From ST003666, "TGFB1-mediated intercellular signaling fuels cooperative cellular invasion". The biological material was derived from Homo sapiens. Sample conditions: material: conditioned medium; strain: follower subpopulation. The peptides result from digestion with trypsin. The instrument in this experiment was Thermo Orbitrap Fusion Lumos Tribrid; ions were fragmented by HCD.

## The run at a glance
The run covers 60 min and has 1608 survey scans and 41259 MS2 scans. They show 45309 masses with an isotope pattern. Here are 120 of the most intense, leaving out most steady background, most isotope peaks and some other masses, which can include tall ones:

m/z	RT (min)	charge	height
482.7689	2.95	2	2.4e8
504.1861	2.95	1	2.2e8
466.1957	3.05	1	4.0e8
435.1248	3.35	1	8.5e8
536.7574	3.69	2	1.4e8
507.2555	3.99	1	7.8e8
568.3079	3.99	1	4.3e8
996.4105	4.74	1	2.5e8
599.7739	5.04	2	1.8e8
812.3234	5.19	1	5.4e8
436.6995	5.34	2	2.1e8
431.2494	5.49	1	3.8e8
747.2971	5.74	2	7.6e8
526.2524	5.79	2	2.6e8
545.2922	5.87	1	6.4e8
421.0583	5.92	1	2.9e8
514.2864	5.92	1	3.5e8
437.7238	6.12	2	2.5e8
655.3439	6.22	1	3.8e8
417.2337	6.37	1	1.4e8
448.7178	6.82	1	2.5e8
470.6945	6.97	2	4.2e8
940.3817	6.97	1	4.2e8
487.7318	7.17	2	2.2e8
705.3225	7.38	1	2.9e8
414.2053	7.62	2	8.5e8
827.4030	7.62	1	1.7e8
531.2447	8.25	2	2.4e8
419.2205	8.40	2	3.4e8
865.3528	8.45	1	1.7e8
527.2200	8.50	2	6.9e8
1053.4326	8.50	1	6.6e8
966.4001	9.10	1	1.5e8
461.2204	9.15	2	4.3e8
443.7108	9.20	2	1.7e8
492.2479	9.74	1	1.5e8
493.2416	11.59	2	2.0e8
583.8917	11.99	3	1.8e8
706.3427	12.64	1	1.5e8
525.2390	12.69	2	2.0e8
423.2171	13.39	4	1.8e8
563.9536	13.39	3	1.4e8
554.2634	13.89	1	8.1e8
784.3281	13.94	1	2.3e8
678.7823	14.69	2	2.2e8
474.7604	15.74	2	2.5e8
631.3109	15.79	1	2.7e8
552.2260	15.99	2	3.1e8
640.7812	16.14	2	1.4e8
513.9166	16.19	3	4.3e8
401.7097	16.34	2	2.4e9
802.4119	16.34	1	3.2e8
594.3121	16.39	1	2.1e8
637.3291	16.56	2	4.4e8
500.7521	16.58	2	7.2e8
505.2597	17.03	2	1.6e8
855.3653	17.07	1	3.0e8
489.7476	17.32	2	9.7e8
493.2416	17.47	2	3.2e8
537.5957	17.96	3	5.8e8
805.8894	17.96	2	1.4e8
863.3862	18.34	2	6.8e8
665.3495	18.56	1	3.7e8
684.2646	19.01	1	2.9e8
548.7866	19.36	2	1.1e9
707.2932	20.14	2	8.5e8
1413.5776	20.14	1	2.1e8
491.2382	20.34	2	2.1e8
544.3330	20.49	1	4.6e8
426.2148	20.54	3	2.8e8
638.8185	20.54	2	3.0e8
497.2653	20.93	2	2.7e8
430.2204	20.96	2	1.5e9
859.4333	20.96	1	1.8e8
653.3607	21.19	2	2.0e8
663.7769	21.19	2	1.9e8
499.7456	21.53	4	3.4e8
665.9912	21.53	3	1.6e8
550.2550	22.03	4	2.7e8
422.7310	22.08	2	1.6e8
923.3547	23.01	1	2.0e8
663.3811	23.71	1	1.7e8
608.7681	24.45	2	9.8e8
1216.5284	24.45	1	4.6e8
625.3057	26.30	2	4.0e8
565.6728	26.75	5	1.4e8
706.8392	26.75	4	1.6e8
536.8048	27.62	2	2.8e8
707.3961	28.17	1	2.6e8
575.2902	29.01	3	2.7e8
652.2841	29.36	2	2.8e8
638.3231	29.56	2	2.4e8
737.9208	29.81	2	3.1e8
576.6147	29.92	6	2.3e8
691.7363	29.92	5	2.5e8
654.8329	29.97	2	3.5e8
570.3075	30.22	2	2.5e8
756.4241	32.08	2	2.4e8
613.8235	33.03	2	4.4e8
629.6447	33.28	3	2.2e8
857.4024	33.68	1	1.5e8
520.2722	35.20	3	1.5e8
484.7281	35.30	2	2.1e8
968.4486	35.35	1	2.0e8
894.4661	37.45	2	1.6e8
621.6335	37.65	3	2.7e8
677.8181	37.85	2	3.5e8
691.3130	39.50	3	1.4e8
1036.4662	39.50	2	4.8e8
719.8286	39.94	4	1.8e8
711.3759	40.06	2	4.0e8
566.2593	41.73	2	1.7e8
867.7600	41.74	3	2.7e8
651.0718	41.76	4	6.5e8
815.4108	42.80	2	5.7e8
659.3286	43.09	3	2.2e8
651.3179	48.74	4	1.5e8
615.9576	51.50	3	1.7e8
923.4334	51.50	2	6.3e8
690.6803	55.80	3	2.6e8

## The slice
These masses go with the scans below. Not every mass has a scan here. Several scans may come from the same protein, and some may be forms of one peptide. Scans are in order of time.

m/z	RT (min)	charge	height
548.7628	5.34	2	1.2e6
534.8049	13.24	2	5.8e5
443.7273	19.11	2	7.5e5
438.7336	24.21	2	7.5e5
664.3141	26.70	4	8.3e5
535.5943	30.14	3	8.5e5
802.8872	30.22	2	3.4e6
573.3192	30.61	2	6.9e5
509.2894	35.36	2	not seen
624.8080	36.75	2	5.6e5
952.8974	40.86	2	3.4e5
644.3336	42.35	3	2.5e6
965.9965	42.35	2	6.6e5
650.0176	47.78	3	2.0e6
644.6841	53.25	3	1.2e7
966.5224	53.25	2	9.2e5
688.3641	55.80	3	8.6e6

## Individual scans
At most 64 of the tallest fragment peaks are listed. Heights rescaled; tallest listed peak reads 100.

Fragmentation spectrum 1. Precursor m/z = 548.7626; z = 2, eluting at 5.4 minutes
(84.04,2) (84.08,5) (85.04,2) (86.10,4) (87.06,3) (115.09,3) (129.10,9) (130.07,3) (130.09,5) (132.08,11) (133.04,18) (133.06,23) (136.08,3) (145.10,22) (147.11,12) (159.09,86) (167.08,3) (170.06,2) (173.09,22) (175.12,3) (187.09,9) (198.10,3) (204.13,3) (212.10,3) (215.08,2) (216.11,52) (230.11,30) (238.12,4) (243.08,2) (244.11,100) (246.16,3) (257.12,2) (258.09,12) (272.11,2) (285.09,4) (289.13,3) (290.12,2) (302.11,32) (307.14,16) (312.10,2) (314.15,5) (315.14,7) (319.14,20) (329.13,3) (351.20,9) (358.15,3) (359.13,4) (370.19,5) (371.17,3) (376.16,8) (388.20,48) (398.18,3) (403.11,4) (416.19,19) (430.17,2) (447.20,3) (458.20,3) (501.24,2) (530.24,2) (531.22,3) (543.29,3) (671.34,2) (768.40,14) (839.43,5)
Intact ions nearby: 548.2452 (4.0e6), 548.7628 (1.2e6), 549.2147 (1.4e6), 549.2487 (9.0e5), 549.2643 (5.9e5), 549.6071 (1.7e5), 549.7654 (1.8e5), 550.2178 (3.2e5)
Proposed sequence: PC(cam)APGAPAEAR [0.75]
Assigned peaks: 84.04: Imm-E-H2O, 133.04: Imm-C(cam), 175.12: y(1), 246.16: y(2), 258.09: b(2), 329.13: b(3), 543.29: y(5), 671.34: y(7), 768.40: y(8), 839.43: y(9)

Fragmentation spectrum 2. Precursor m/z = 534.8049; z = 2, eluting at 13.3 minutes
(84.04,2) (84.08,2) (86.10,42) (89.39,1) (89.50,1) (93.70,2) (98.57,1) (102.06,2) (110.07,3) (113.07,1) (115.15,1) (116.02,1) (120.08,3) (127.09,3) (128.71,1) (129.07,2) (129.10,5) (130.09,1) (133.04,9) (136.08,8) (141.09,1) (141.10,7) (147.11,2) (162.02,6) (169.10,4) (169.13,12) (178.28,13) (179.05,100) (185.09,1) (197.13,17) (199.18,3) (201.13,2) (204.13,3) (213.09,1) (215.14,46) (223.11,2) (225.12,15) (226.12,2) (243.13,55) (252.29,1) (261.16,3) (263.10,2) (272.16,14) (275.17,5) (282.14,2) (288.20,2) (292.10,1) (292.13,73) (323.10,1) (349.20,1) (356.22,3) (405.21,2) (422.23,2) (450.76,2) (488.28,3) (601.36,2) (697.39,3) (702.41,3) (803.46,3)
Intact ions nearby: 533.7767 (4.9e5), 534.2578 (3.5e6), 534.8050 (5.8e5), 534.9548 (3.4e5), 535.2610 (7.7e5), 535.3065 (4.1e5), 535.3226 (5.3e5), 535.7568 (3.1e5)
Proposed sequence: PAPTTIGGLNK [0.85]
Assigned peaks: 84.08: Imm-K-NH3, 86.10: Imm-L/I, 129.10: y(1)-H2O, 130.09: y(1)-NH3, 141.10: a(2), 147.11: y(1), 169.10: b(2), 261.16: y(2), 450.76: y(9)++, 488.28: y(5), 601.36: y(6), 702.41: y(7), 803.46: y(8)

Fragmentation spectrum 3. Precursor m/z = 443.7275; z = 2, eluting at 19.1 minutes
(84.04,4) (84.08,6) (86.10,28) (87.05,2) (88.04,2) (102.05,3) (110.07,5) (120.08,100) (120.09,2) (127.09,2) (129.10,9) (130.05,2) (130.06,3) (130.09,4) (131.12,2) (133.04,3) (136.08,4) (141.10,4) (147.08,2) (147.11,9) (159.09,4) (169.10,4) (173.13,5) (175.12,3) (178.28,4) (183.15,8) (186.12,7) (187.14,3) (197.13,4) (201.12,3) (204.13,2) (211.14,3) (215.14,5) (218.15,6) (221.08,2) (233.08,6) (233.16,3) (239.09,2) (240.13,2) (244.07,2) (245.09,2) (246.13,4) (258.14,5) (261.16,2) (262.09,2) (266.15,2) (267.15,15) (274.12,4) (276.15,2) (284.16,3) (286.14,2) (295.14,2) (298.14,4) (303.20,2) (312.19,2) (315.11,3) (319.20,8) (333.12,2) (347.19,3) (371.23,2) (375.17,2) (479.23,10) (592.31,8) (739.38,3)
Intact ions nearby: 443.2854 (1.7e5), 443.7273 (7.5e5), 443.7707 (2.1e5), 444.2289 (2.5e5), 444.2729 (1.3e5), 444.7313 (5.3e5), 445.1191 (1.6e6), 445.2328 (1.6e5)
Proposed sequence: FFIC(cam)TAK [0.99]
Assigned peaks: 84.08: Imm-K-NH3, 86.10: Imm-L/I, 120.08: Imm-F, 129.10: y(1)-H2O, 130.09: y(1)-NH3, 133.04: Imm-C(cam), 147.11: y(1), 201.12: y(2)-NH3, 218.15: y(2), 233.16: FI-CO internal, 244.07: C(cam)T-H2O internal, 246.13: IC(cam)-CO internal, 261.16: FI internal, 262.09: C(cam)T internal, 267.15: a(2), 274.12: IC(cam) internal, 295.14: b(2), 315.11: C(cam)TA-H2O internal, 319.20: y(3), 333.12: C(cam)TA internal, 375.17: IC(cam)T internal, 479.23: y(4), 592.31: y(5), 739.38: y(6)

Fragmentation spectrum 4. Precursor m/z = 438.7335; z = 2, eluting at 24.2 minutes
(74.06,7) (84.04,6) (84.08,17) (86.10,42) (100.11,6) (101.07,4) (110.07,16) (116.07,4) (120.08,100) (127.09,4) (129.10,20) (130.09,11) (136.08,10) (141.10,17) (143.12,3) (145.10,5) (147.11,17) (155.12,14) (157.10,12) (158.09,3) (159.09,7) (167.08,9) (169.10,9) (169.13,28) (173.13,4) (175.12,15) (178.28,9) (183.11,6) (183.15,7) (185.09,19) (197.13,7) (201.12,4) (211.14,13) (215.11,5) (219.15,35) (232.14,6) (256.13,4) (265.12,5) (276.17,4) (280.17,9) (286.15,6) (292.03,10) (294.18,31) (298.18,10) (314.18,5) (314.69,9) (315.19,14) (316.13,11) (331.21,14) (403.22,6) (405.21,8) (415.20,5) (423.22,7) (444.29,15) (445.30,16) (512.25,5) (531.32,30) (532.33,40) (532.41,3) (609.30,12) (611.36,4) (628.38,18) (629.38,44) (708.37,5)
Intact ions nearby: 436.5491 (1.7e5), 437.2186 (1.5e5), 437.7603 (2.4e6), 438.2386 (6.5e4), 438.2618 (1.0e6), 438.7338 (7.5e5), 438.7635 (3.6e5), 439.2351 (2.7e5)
Proposed sequence: APVWEFK [0.99]
Assigned peaks: 84.04: Imm-E-H2O, 84.08: Imm-K-NH3, 120.08: Imm-F, 129.10: y(1)-H2O, 130.09: y(1)-NH3, 141.10: a(2), 147.11: y(1), 159.09: Imm-W, 169.10: b(2), 276.17: y(2)-H2O, 294.18: y(2), 403.22: y(6)++, 405.21: y(3)-H2O, 415.20: VWE internal, 423.22: y(3), 512.25: PVWE internal, 609.30: y(4), 708.37: y(5)

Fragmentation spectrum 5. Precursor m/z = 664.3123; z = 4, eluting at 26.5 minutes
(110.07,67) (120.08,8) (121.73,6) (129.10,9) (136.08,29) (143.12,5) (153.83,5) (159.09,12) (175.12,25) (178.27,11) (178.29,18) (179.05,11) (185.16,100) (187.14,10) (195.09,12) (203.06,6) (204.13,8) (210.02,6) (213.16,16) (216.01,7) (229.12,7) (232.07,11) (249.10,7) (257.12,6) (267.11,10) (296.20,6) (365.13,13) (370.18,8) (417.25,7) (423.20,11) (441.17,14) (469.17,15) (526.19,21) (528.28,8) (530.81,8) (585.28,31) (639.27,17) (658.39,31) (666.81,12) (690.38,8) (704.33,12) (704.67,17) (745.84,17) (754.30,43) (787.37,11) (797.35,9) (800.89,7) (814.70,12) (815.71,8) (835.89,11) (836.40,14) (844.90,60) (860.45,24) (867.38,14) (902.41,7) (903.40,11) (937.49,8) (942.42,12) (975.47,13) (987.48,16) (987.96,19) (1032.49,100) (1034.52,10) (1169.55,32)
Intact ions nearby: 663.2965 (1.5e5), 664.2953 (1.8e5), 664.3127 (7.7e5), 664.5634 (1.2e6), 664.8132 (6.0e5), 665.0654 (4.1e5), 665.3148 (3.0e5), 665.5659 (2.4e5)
Proposed sequence: VISDEHGIDPTGTYHGDSDLQLER [0.99]
Assigned peaks: 110.07: Imm-H, 136.08: Imm-Y, 175.12: y(1), 185.16: a(2), 195.09: HG internal, 203.06: SD internal, 213.16: b(2), 229.12: ID internal, 249.10: EH-H2O internal, 267.11: EH internal, 417.25: y(3), 423.20: HGID internal, 469.17: SDEH internal, 528.28: y(4)-NH3, 585.28: y(10)++, 658.39: y(5), 666.81: y(11)++, 704.33: y(19)+++, 704.67: y(19)+++ isotope, 745.84: y(13)++, 787.37: y(14)-H2O++, 814.70: y(22)+++, 835.89: y(15)-H2O++, 836.40: y(15)-NH3++, 844.90: y(15)++, 860.45: y(7), 902.41: y(16)++, 975.47: y(8), 987.48: y(18)++, 1032.49: y(9), 1169.55: y(10)

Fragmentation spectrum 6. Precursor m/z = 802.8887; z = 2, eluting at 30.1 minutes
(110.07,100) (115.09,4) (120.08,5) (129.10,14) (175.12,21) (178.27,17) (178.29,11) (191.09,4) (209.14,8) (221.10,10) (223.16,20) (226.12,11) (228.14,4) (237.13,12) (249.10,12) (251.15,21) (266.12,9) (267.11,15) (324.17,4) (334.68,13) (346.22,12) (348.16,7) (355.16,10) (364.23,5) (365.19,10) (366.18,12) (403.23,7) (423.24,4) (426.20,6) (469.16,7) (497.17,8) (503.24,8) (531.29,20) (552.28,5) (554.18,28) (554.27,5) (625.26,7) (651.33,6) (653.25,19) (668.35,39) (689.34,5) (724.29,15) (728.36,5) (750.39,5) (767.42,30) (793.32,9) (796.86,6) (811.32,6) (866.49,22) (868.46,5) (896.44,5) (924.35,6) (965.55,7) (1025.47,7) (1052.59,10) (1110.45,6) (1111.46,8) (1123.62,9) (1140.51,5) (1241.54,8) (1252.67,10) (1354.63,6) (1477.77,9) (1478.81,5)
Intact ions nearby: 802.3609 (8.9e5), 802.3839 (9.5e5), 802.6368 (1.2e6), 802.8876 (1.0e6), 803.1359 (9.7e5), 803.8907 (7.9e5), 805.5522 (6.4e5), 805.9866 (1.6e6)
Proposed sequence: HLITDELGYVC(cam)ER [0.99]
Assigned peaks: 110.07: Imm-H, 175.12: y(1), 223.16: a(2), 251.15: b(2), 346.22: b(3)-H2O, 364.23: b(3), 896.44: y(7), 1025.47: y(8), 1140.51: y(9), 1241.54: y(10), 1354.63: y(11)
Looks chimeric with: DDEHGVASMVSVHVEHPQEASVVVHQVER [z=4] - 403.23: y(3), 531.29: y(4), 554.18: b(5), 653.25: b(6), 668.35: y(5), 724.29: b(7), 767.42: y(6), 811.32: b(8), 866.49: y(7), 965.55: y(8), 1052.59: y(9), 1123.62: y(10), 1252.67: y(11), 1477.77: y(13)

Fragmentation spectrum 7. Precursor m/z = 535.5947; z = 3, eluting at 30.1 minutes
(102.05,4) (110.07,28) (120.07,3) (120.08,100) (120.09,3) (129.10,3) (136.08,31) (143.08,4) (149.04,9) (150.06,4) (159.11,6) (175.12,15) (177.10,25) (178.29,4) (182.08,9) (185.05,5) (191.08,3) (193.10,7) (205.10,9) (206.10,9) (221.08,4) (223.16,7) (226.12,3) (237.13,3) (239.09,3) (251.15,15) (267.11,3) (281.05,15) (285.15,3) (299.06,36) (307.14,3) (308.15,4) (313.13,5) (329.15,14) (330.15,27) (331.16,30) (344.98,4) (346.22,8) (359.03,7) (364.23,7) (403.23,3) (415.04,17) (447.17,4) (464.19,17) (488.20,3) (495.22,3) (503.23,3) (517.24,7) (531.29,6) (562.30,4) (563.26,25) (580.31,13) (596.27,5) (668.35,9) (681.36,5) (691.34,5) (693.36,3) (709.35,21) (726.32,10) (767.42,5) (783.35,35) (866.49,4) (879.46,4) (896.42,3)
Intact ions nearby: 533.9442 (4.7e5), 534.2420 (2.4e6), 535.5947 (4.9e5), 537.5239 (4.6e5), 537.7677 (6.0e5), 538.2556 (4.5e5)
The same neutral mass as scan 6, in a different charge state and at about the same time. The peaks in common include that scan's b(2), b(3) and y(1).
Proposed sequence: HLITDELGYVC(cam)ER [0.99]
Assigned peaks: 102.05: Imm-E, 110.07: Imm-H, 136.08: Imm-Y, 175.12: y(1), 223.16: a(2), 251.15: b(2), 346.22: b(3)-H2O, 364.23: b(3), 447.17: y(3)-NH3, 464.19: y(3), 562.30: b(5)-H2O, 563.26: y(4), 580.31: b(5), 681.36: a(6), 691.34: b(6)-H2O, 709.35: b(6), 726.32: y(5), 783.35: y(6), 879.46: b(8), 896.42: y(7)

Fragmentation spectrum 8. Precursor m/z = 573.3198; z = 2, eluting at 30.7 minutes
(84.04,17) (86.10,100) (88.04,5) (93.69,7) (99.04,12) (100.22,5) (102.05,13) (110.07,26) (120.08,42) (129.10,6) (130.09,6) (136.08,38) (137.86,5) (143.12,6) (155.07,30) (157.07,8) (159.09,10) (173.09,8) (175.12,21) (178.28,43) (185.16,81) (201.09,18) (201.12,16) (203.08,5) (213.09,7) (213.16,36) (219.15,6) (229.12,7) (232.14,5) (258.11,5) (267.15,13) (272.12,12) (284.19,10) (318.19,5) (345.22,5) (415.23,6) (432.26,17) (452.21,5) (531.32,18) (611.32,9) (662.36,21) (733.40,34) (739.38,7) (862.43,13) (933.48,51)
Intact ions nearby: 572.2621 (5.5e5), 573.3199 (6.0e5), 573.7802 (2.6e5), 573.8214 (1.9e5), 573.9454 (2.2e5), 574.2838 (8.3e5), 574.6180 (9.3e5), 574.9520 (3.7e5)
Proposed sequence: LVAEAMVSLGR [0.99]
Assigned peaks: 84.04: Imm-E-H2O, 86.10: Imm-L/I, 102.05: Imm-E, 173.09: AE-CO internal, 175.12: y(1), 185.16: a(2), 201.09: AE internal, 201.12: SL internal, 203.08: AM internal, 213.16: b(2), 232.14: y(2), 272.12: AEA internal, 284.19: b(3), 345.22: y(3), 415.23: y(4)-NH3, 432.26: y(4), 531.32: y(5), 662.36: y(6), 733.40: y(7), 933.48: y(9)

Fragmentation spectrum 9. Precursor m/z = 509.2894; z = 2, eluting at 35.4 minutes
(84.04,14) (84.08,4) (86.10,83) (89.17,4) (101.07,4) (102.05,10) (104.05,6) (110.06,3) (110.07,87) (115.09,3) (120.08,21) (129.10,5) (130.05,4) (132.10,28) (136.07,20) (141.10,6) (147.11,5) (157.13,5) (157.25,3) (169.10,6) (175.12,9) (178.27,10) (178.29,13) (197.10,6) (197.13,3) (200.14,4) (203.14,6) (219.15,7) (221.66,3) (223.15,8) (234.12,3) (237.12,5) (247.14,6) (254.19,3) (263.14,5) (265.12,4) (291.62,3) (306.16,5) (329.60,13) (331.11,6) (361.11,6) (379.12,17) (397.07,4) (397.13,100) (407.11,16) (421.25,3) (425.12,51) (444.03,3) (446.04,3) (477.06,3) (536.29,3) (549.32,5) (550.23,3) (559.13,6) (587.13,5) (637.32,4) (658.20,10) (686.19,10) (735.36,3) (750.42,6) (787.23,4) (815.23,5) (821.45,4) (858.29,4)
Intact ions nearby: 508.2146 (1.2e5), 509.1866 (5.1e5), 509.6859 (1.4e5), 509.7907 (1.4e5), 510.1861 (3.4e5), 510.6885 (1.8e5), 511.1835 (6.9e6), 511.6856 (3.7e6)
Proposed sequence: VPALTDFVR [0.75]
Assigned peaks: 86.10: Imm-L/I, 120.08: Imm-F, 175.12: y(1), 197.13: b(2), 421.25: y(3), 536.29: y(4), 637.32: y(5), 750.42: y(6), 821.45: y(7)

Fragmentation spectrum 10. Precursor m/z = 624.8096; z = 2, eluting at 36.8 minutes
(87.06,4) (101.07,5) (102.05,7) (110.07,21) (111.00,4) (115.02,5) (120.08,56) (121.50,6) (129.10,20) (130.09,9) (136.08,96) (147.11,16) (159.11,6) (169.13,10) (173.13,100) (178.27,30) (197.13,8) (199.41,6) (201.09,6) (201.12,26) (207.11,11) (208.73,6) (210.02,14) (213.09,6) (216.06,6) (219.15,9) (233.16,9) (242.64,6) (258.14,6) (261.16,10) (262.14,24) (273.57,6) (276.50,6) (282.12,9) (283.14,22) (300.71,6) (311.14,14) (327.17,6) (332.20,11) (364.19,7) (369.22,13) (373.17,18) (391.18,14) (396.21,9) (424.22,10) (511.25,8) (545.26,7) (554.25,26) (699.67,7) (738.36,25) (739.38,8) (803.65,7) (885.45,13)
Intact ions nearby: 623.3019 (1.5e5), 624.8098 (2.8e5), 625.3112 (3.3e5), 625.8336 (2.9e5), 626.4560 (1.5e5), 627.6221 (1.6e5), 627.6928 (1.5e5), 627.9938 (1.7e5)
Proposed sequence: SLYFLAYEDK [0.99]
Assigned peaks: 102.05: Imm-E, 120.08: Imm-F, 129.10: y(1)-H2O, 130.09: y(1)-NH3, 136.08: Imm-Y, 147.11: y(1), 173.13: a(2), 201.12: b(2), 233.16: FL-CO internal, 261.16: FL internal, 262.14: y(2), 283.14: YF-CO internal, 311.14: YF internal, 332.20: FLA internal, 373.17: y(3)-H2O, 391.18: y(3), 424.22: LYF internal, 511.25: b(4), 554.25: y(4), 738.36: y(6)

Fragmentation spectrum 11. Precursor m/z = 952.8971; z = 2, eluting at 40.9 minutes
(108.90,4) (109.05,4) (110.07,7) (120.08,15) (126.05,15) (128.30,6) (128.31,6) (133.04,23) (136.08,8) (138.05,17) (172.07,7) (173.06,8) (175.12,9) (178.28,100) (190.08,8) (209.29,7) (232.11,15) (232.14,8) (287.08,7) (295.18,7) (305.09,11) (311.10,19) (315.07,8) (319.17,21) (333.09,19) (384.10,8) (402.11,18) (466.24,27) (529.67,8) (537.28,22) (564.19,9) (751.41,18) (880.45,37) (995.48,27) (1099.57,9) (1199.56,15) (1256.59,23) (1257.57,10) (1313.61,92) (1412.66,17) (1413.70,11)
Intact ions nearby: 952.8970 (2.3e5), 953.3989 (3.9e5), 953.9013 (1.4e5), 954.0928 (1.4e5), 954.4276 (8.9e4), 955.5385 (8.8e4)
Proposed sequence: N(deam)GC(cam)C(cam)VGGGFDETLAFSGR [0.90]
Assigned peaks: 120.08: Imm-F, 133.04: Imm-C(cam), 172.07: GGG internal, 173.06: b(2), 175.12: y(1), 232.14: y(2), 305.09: a(3), 315.07: b(3)-H2O, 319.17: y(3), 333.09: b(3), 466.24: y(4), 537.28: y(5), 751.41: y(7), 880.45: y(8), 995.48: y(9), 1199.56: y(11), 1256.59: y(12), 1313.61: y(13)

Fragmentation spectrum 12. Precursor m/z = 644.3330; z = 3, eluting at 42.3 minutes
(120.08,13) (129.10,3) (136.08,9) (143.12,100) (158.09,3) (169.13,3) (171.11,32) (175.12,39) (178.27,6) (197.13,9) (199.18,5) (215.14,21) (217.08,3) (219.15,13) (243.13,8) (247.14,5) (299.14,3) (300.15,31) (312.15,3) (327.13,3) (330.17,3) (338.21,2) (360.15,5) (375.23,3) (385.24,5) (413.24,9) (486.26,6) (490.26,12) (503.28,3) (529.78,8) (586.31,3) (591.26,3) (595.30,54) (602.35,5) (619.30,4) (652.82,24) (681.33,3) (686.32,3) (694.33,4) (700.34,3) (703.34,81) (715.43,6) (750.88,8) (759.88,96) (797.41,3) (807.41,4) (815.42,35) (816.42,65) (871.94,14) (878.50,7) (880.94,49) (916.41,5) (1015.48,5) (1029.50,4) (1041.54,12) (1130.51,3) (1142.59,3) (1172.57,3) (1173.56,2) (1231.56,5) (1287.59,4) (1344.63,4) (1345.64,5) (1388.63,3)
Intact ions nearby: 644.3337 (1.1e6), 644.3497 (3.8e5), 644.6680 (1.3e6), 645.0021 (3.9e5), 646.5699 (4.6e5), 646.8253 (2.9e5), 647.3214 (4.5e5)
Proposed sequence: GIEILTDMSRPVELSDR [0.99]
Assigned peaks: 143.12: a(2), 158.09: y(1)-NH3, 169.13: PV-CO internal, 171.11: b(2), 175.12: y(1), 197.13: PV internal, 215.14: LT internal, 217.08: TD internal, 243.13: IE internal, 300.15: b(3), 312.15: LTD-H2O internal, 330.17: LTD internal, 360.15: y(3)-NH3, 385.24: a(4), 413.24: b(4), 486.26: y(8)++, 490.26: y(4), 529.78: y(9)++, 595.30: y(10)++, 619.30: y(5), 652.82: y(11)++, 694.33: y(12)-H2O++, 703.34: y(12)++, 750.88: y(13)-H2O++, 759.88: y(13)++, 797.41: y(7)-H2O, 807.41: y(14)-H2O++, 815.42: y(7), 816.42: y(14)++, 871.94: y(15)-H2O++, 880.94: y(15)++, 1041.54: y(9)-NH3, 1172.57: y(10)-NH3, 1287.59: y(11)-NH3

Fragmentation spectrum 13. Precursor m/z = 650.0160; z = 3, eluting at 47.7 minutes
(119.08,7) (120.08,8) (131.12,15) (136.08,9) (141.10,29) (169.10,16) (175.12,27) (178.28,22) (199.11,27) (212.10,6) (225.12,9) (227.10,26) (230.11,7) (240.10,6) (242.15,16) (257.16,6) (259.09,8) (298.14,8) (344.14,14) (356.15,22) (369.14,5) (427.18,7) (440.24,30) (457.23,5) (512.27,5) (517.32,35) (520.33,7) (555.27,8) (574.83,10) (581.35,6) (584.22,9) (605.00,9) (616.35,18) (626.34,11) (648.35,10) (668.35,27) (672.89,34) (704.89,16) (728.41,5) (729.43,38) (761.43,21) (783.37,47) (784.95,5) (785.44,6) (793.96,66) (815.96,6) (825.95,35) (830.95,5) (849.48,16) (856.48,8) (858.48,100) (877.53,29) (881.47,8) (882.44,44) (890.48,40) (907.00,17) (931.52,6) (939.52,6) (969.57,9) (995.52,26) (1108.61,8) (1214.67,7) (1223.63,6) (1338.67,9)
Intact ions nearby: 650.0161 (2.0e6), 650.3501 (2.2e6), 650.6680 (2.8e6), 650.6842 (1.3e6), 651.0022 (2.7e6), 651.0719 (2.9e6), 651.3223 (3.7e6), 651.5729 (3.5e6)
Proposed sequence: APEEIIM(ox)DRPFLFVVR [0.99]
Assigned peaks: 120.08: Imm-F, 141.10: a(2), 169.10: b(2), 175.12: y(1), 257.16: y(2)-NH3, 298.14: b(3), 356.15: PEE internal, 427.18: b(4), 517.32: y(8)++, 520.33: y(4), 574.83: y(9)++, 616.35: y(10)-CH4SO++, 626.34: y(15)+++, 648.35: y(10)++, 672.89: y(11)-CH4SO++, 704.89: y(11)++, 729.43: y(12)-CH4SO++, 761.43: y(12)++, 793.96: y(13)-CH4SO++, 825.95: y(13)++, 858.48: y(14)-CH4SO++, 877.53: y(7), 881.47: y(14)-H2O++, 890.48: y(14)++

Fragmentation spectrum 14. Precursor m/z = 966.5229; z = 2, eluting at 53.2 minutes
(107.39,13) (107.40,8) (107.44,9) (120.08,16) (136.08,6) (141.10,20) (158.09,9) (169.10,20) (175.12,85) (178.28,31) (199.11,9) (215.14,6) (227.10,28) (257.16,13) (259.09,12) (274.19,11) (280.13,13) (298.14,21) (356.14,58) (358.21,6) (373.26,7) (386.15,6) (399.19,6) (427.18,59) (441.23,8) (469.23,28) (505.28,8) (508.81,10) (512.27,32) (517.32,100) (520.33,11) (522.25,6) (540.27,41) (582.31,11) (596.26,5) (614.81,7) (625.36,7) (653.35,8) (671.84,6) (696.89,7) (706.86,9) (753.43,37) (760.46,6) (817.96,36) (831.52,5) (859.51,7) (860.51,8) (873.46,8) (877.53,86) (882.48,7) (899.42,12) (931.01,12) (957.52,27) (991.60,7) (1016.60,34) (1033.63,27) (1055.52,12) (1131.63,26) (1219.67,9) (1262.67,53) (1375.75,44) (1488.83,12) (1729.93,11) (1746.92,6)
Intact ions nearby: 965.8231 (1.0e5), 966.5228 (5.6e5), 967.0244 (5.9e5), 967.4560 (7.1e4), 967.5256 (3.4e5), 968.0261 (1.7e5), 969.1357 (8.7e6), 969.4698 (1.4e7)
Compared with scan 13, this peptide measures about 15.99 Da lighter. The peaks in common include that scan's b(2), b(3), b(4), y(1), y(4), y(7) and y(8)++. Shifted by that mass, divided by the ion's charge: that scan's y(11)++ to 696.89, y(12)++ to 753.43, y(13)++ to 817.96, y(14)++ to 882.48.
Proposed sequence: APEEIIMDRPFLFVVR [0.99]
Assigned peaks: 120.08: Imm-F, 141.10: a(2), 158.09: y(1)-NH3, 169.10: b(2), 175.12: y(1), 199.11: PE-CO internal, 227.10: PE internal, 257.16: y(2)-NH3, 259.09: EE internal, 274.19: y(2), 280.13: b(3)-H2O, 298.14: b(3), 356.14: PEE internal, 358.21: PFL internal, 373.26: y(3), 399.19: a(4), 427.18: b(4), 469.23: PEEI internal, 505.28: PFLF internal, 508.81: y(8)-NH3++, 512.27: a(5), 517.32: y(8)++, 520.33: y(4), 522.25: b(5)-H2O, 540.27: b(5), 582.31: PEEII internal, 653.35: b(6), 696.89: y(11)++, 706.86: b(12)++, 753.43: y(12)++, 817.96: y(13)++, 860.51: y(7)-NH3, 877.53: y(7), 882.48: y(14)++, 899.42: b(8), 931.01: y(15)++, 957.52: parent-H2O++, 1016.60: y(8)-NH3, 1033.63: y(8), 1055.52: b(9), 1131.63: y(9)-NH3, 1262.67: y(10)-NH3, 1375.75: y(11)-NH3, 1488.83: y(12)-NH3, 1746.92: y(14)-NH3

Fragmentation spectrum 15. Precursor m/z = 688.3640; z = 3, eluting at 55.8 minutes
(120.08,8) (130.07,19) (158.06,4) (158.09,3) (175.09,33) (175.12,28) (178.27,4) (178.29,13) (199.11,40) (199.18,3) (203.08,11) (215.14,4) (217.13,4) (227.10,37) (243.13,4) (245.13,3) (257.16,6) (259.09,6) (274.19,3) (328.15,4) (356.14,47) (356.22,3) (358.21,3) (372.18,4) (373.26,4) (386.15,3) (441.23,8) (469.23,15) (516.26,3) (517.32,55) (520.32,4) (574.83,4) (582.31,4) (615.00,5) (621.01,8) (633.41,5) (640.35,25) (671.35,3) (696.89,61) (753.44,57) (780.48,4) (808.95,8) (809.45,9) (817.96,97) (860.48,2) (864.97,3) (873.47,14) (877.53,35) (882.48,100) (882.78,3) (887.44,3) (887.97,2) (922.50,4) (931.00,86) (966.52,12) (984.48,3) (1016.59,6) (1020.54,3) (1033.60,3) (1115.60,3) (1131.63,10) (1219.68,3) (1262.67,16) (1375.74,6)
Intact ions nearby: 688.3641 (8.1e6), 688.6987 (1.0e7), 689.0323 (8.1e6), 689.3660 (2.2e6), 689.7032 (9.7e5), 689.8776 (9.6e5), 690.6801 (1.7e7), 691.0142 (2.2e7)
Compared with scan 14, the neutral mass is about 131.04 Da heavier. Shared peaks include that scan's y(4), y(7), y(8)++, y(11)++, y(12)++, y(13)++, y(14)++ and y(15)++.
Proposed sequence: MAPEEIIMDRPFLFVVR [0.99]
Assigned peaks: 120.08: Imm-F, 158.09: y(1)-NH3, 175.09: a(2), 175.12: y(1), 199.11: PE-CO internal, 203.08: b(2), 215.14: EI-CO internal, 217.13: IM-CO internal, 227.10: PE internal, 243.13: EI internal, 245.13: IM internal, 257.16: y(2)-NH3, 259.09: EE internal, 274.19: y(2), 356.14: PEE internal, 356.22: EII internal, 358.21: IIM internal, 372.18: EEI internal, 373.26: y(3), 469.23: PEEI internal, 516.26: IMDR internal, 517.32: y(8)++, 520.32: y(4), 574.83: y(9)++, 582.31: PEEII internal, 621.01: y(15)+++, 633.41: y(5), 640.35: y(10)++, 696.89: y(11)++, 753.44: y(12)++, 780.48: y(6), 808.95: y(13)-H2O++, 809.45: y(13)-NH3++, 817.96: y(13)++, 873.47: y(14)-H2O++, 877.53: y(7), 882.48: y(14)++, 922.50: y(15)-NH3++, 931.00: y(15)++, 966.52: y(16)++, 1016.59: y(8)-NH3, 1131.63: y(9)-NH3, 1262.67: y(10)-NH3, 1375.74: y(11)-NH3

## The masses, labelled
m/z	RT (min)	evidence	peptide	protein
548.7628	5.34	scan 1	PC(cam)APGAPAEAR (uncertain)	PTX3, if the peptide is right
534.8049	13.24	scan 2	PAPTTIGGLNK	MAP4
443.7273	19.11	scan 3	FFIC(cam)TAK	PPIA (or a close relative)
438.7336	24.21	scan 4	APVWEFK	CLN5
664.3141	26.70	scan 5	VISDEHGIDPTGTYHGDSDLQLER	TUBB4B (or a close relative)
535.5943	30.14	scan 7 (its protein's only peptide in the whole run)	HLITDELGYVC(cam)ER	SPRING1 (rests on one peptide)
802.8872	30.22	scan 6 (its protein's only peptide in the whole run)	HLITDELGYVC(cam)ER	SPRING1 (rests on one peptide)
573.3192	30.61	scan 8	LVAEAMVSLGR	PTX3
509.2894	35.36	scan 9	VPALTDFVR (uncertain)	CUTA, if the peptide is right
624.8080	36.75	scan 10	SLYFLAYEDK	GLO1
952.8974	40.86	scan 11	N(deam)GC(cam)C(cam)VGGGFDETLAFSGR	PTX3
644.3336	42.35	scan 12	GIEILTDMSRPVELSDR	CCT4
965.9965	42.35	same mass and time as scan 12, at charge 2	GIEILTDMSRPVELSDR	CCT4
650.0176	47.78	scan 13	APEEIIM(ox)DRPFLFVVR	SERPINE1
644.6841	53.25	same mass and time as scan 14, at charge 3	APEEIIMDRPFLFVVR	SERPINE1
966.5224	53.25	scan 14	APEEIIMDRPFLFVVR	SERPINE1
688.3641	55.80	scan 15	MAPEEIIMDRPFLFVVR	SERPINE1

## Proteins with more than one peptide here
- Scans 8 and 11: 2 peptides of Pentraxin-related protein PTX3 (PTX3, P26022). These scans cover residues 256-266 and 315-332 of its 381 residues. Scan 1 may belong here too.
- Scans 13, 14 and 15: 2 peptides of Plasminogen activator inhibitor 1 (SERPINE1, P05121). These scans cover residues 370-386 of its 402 residues.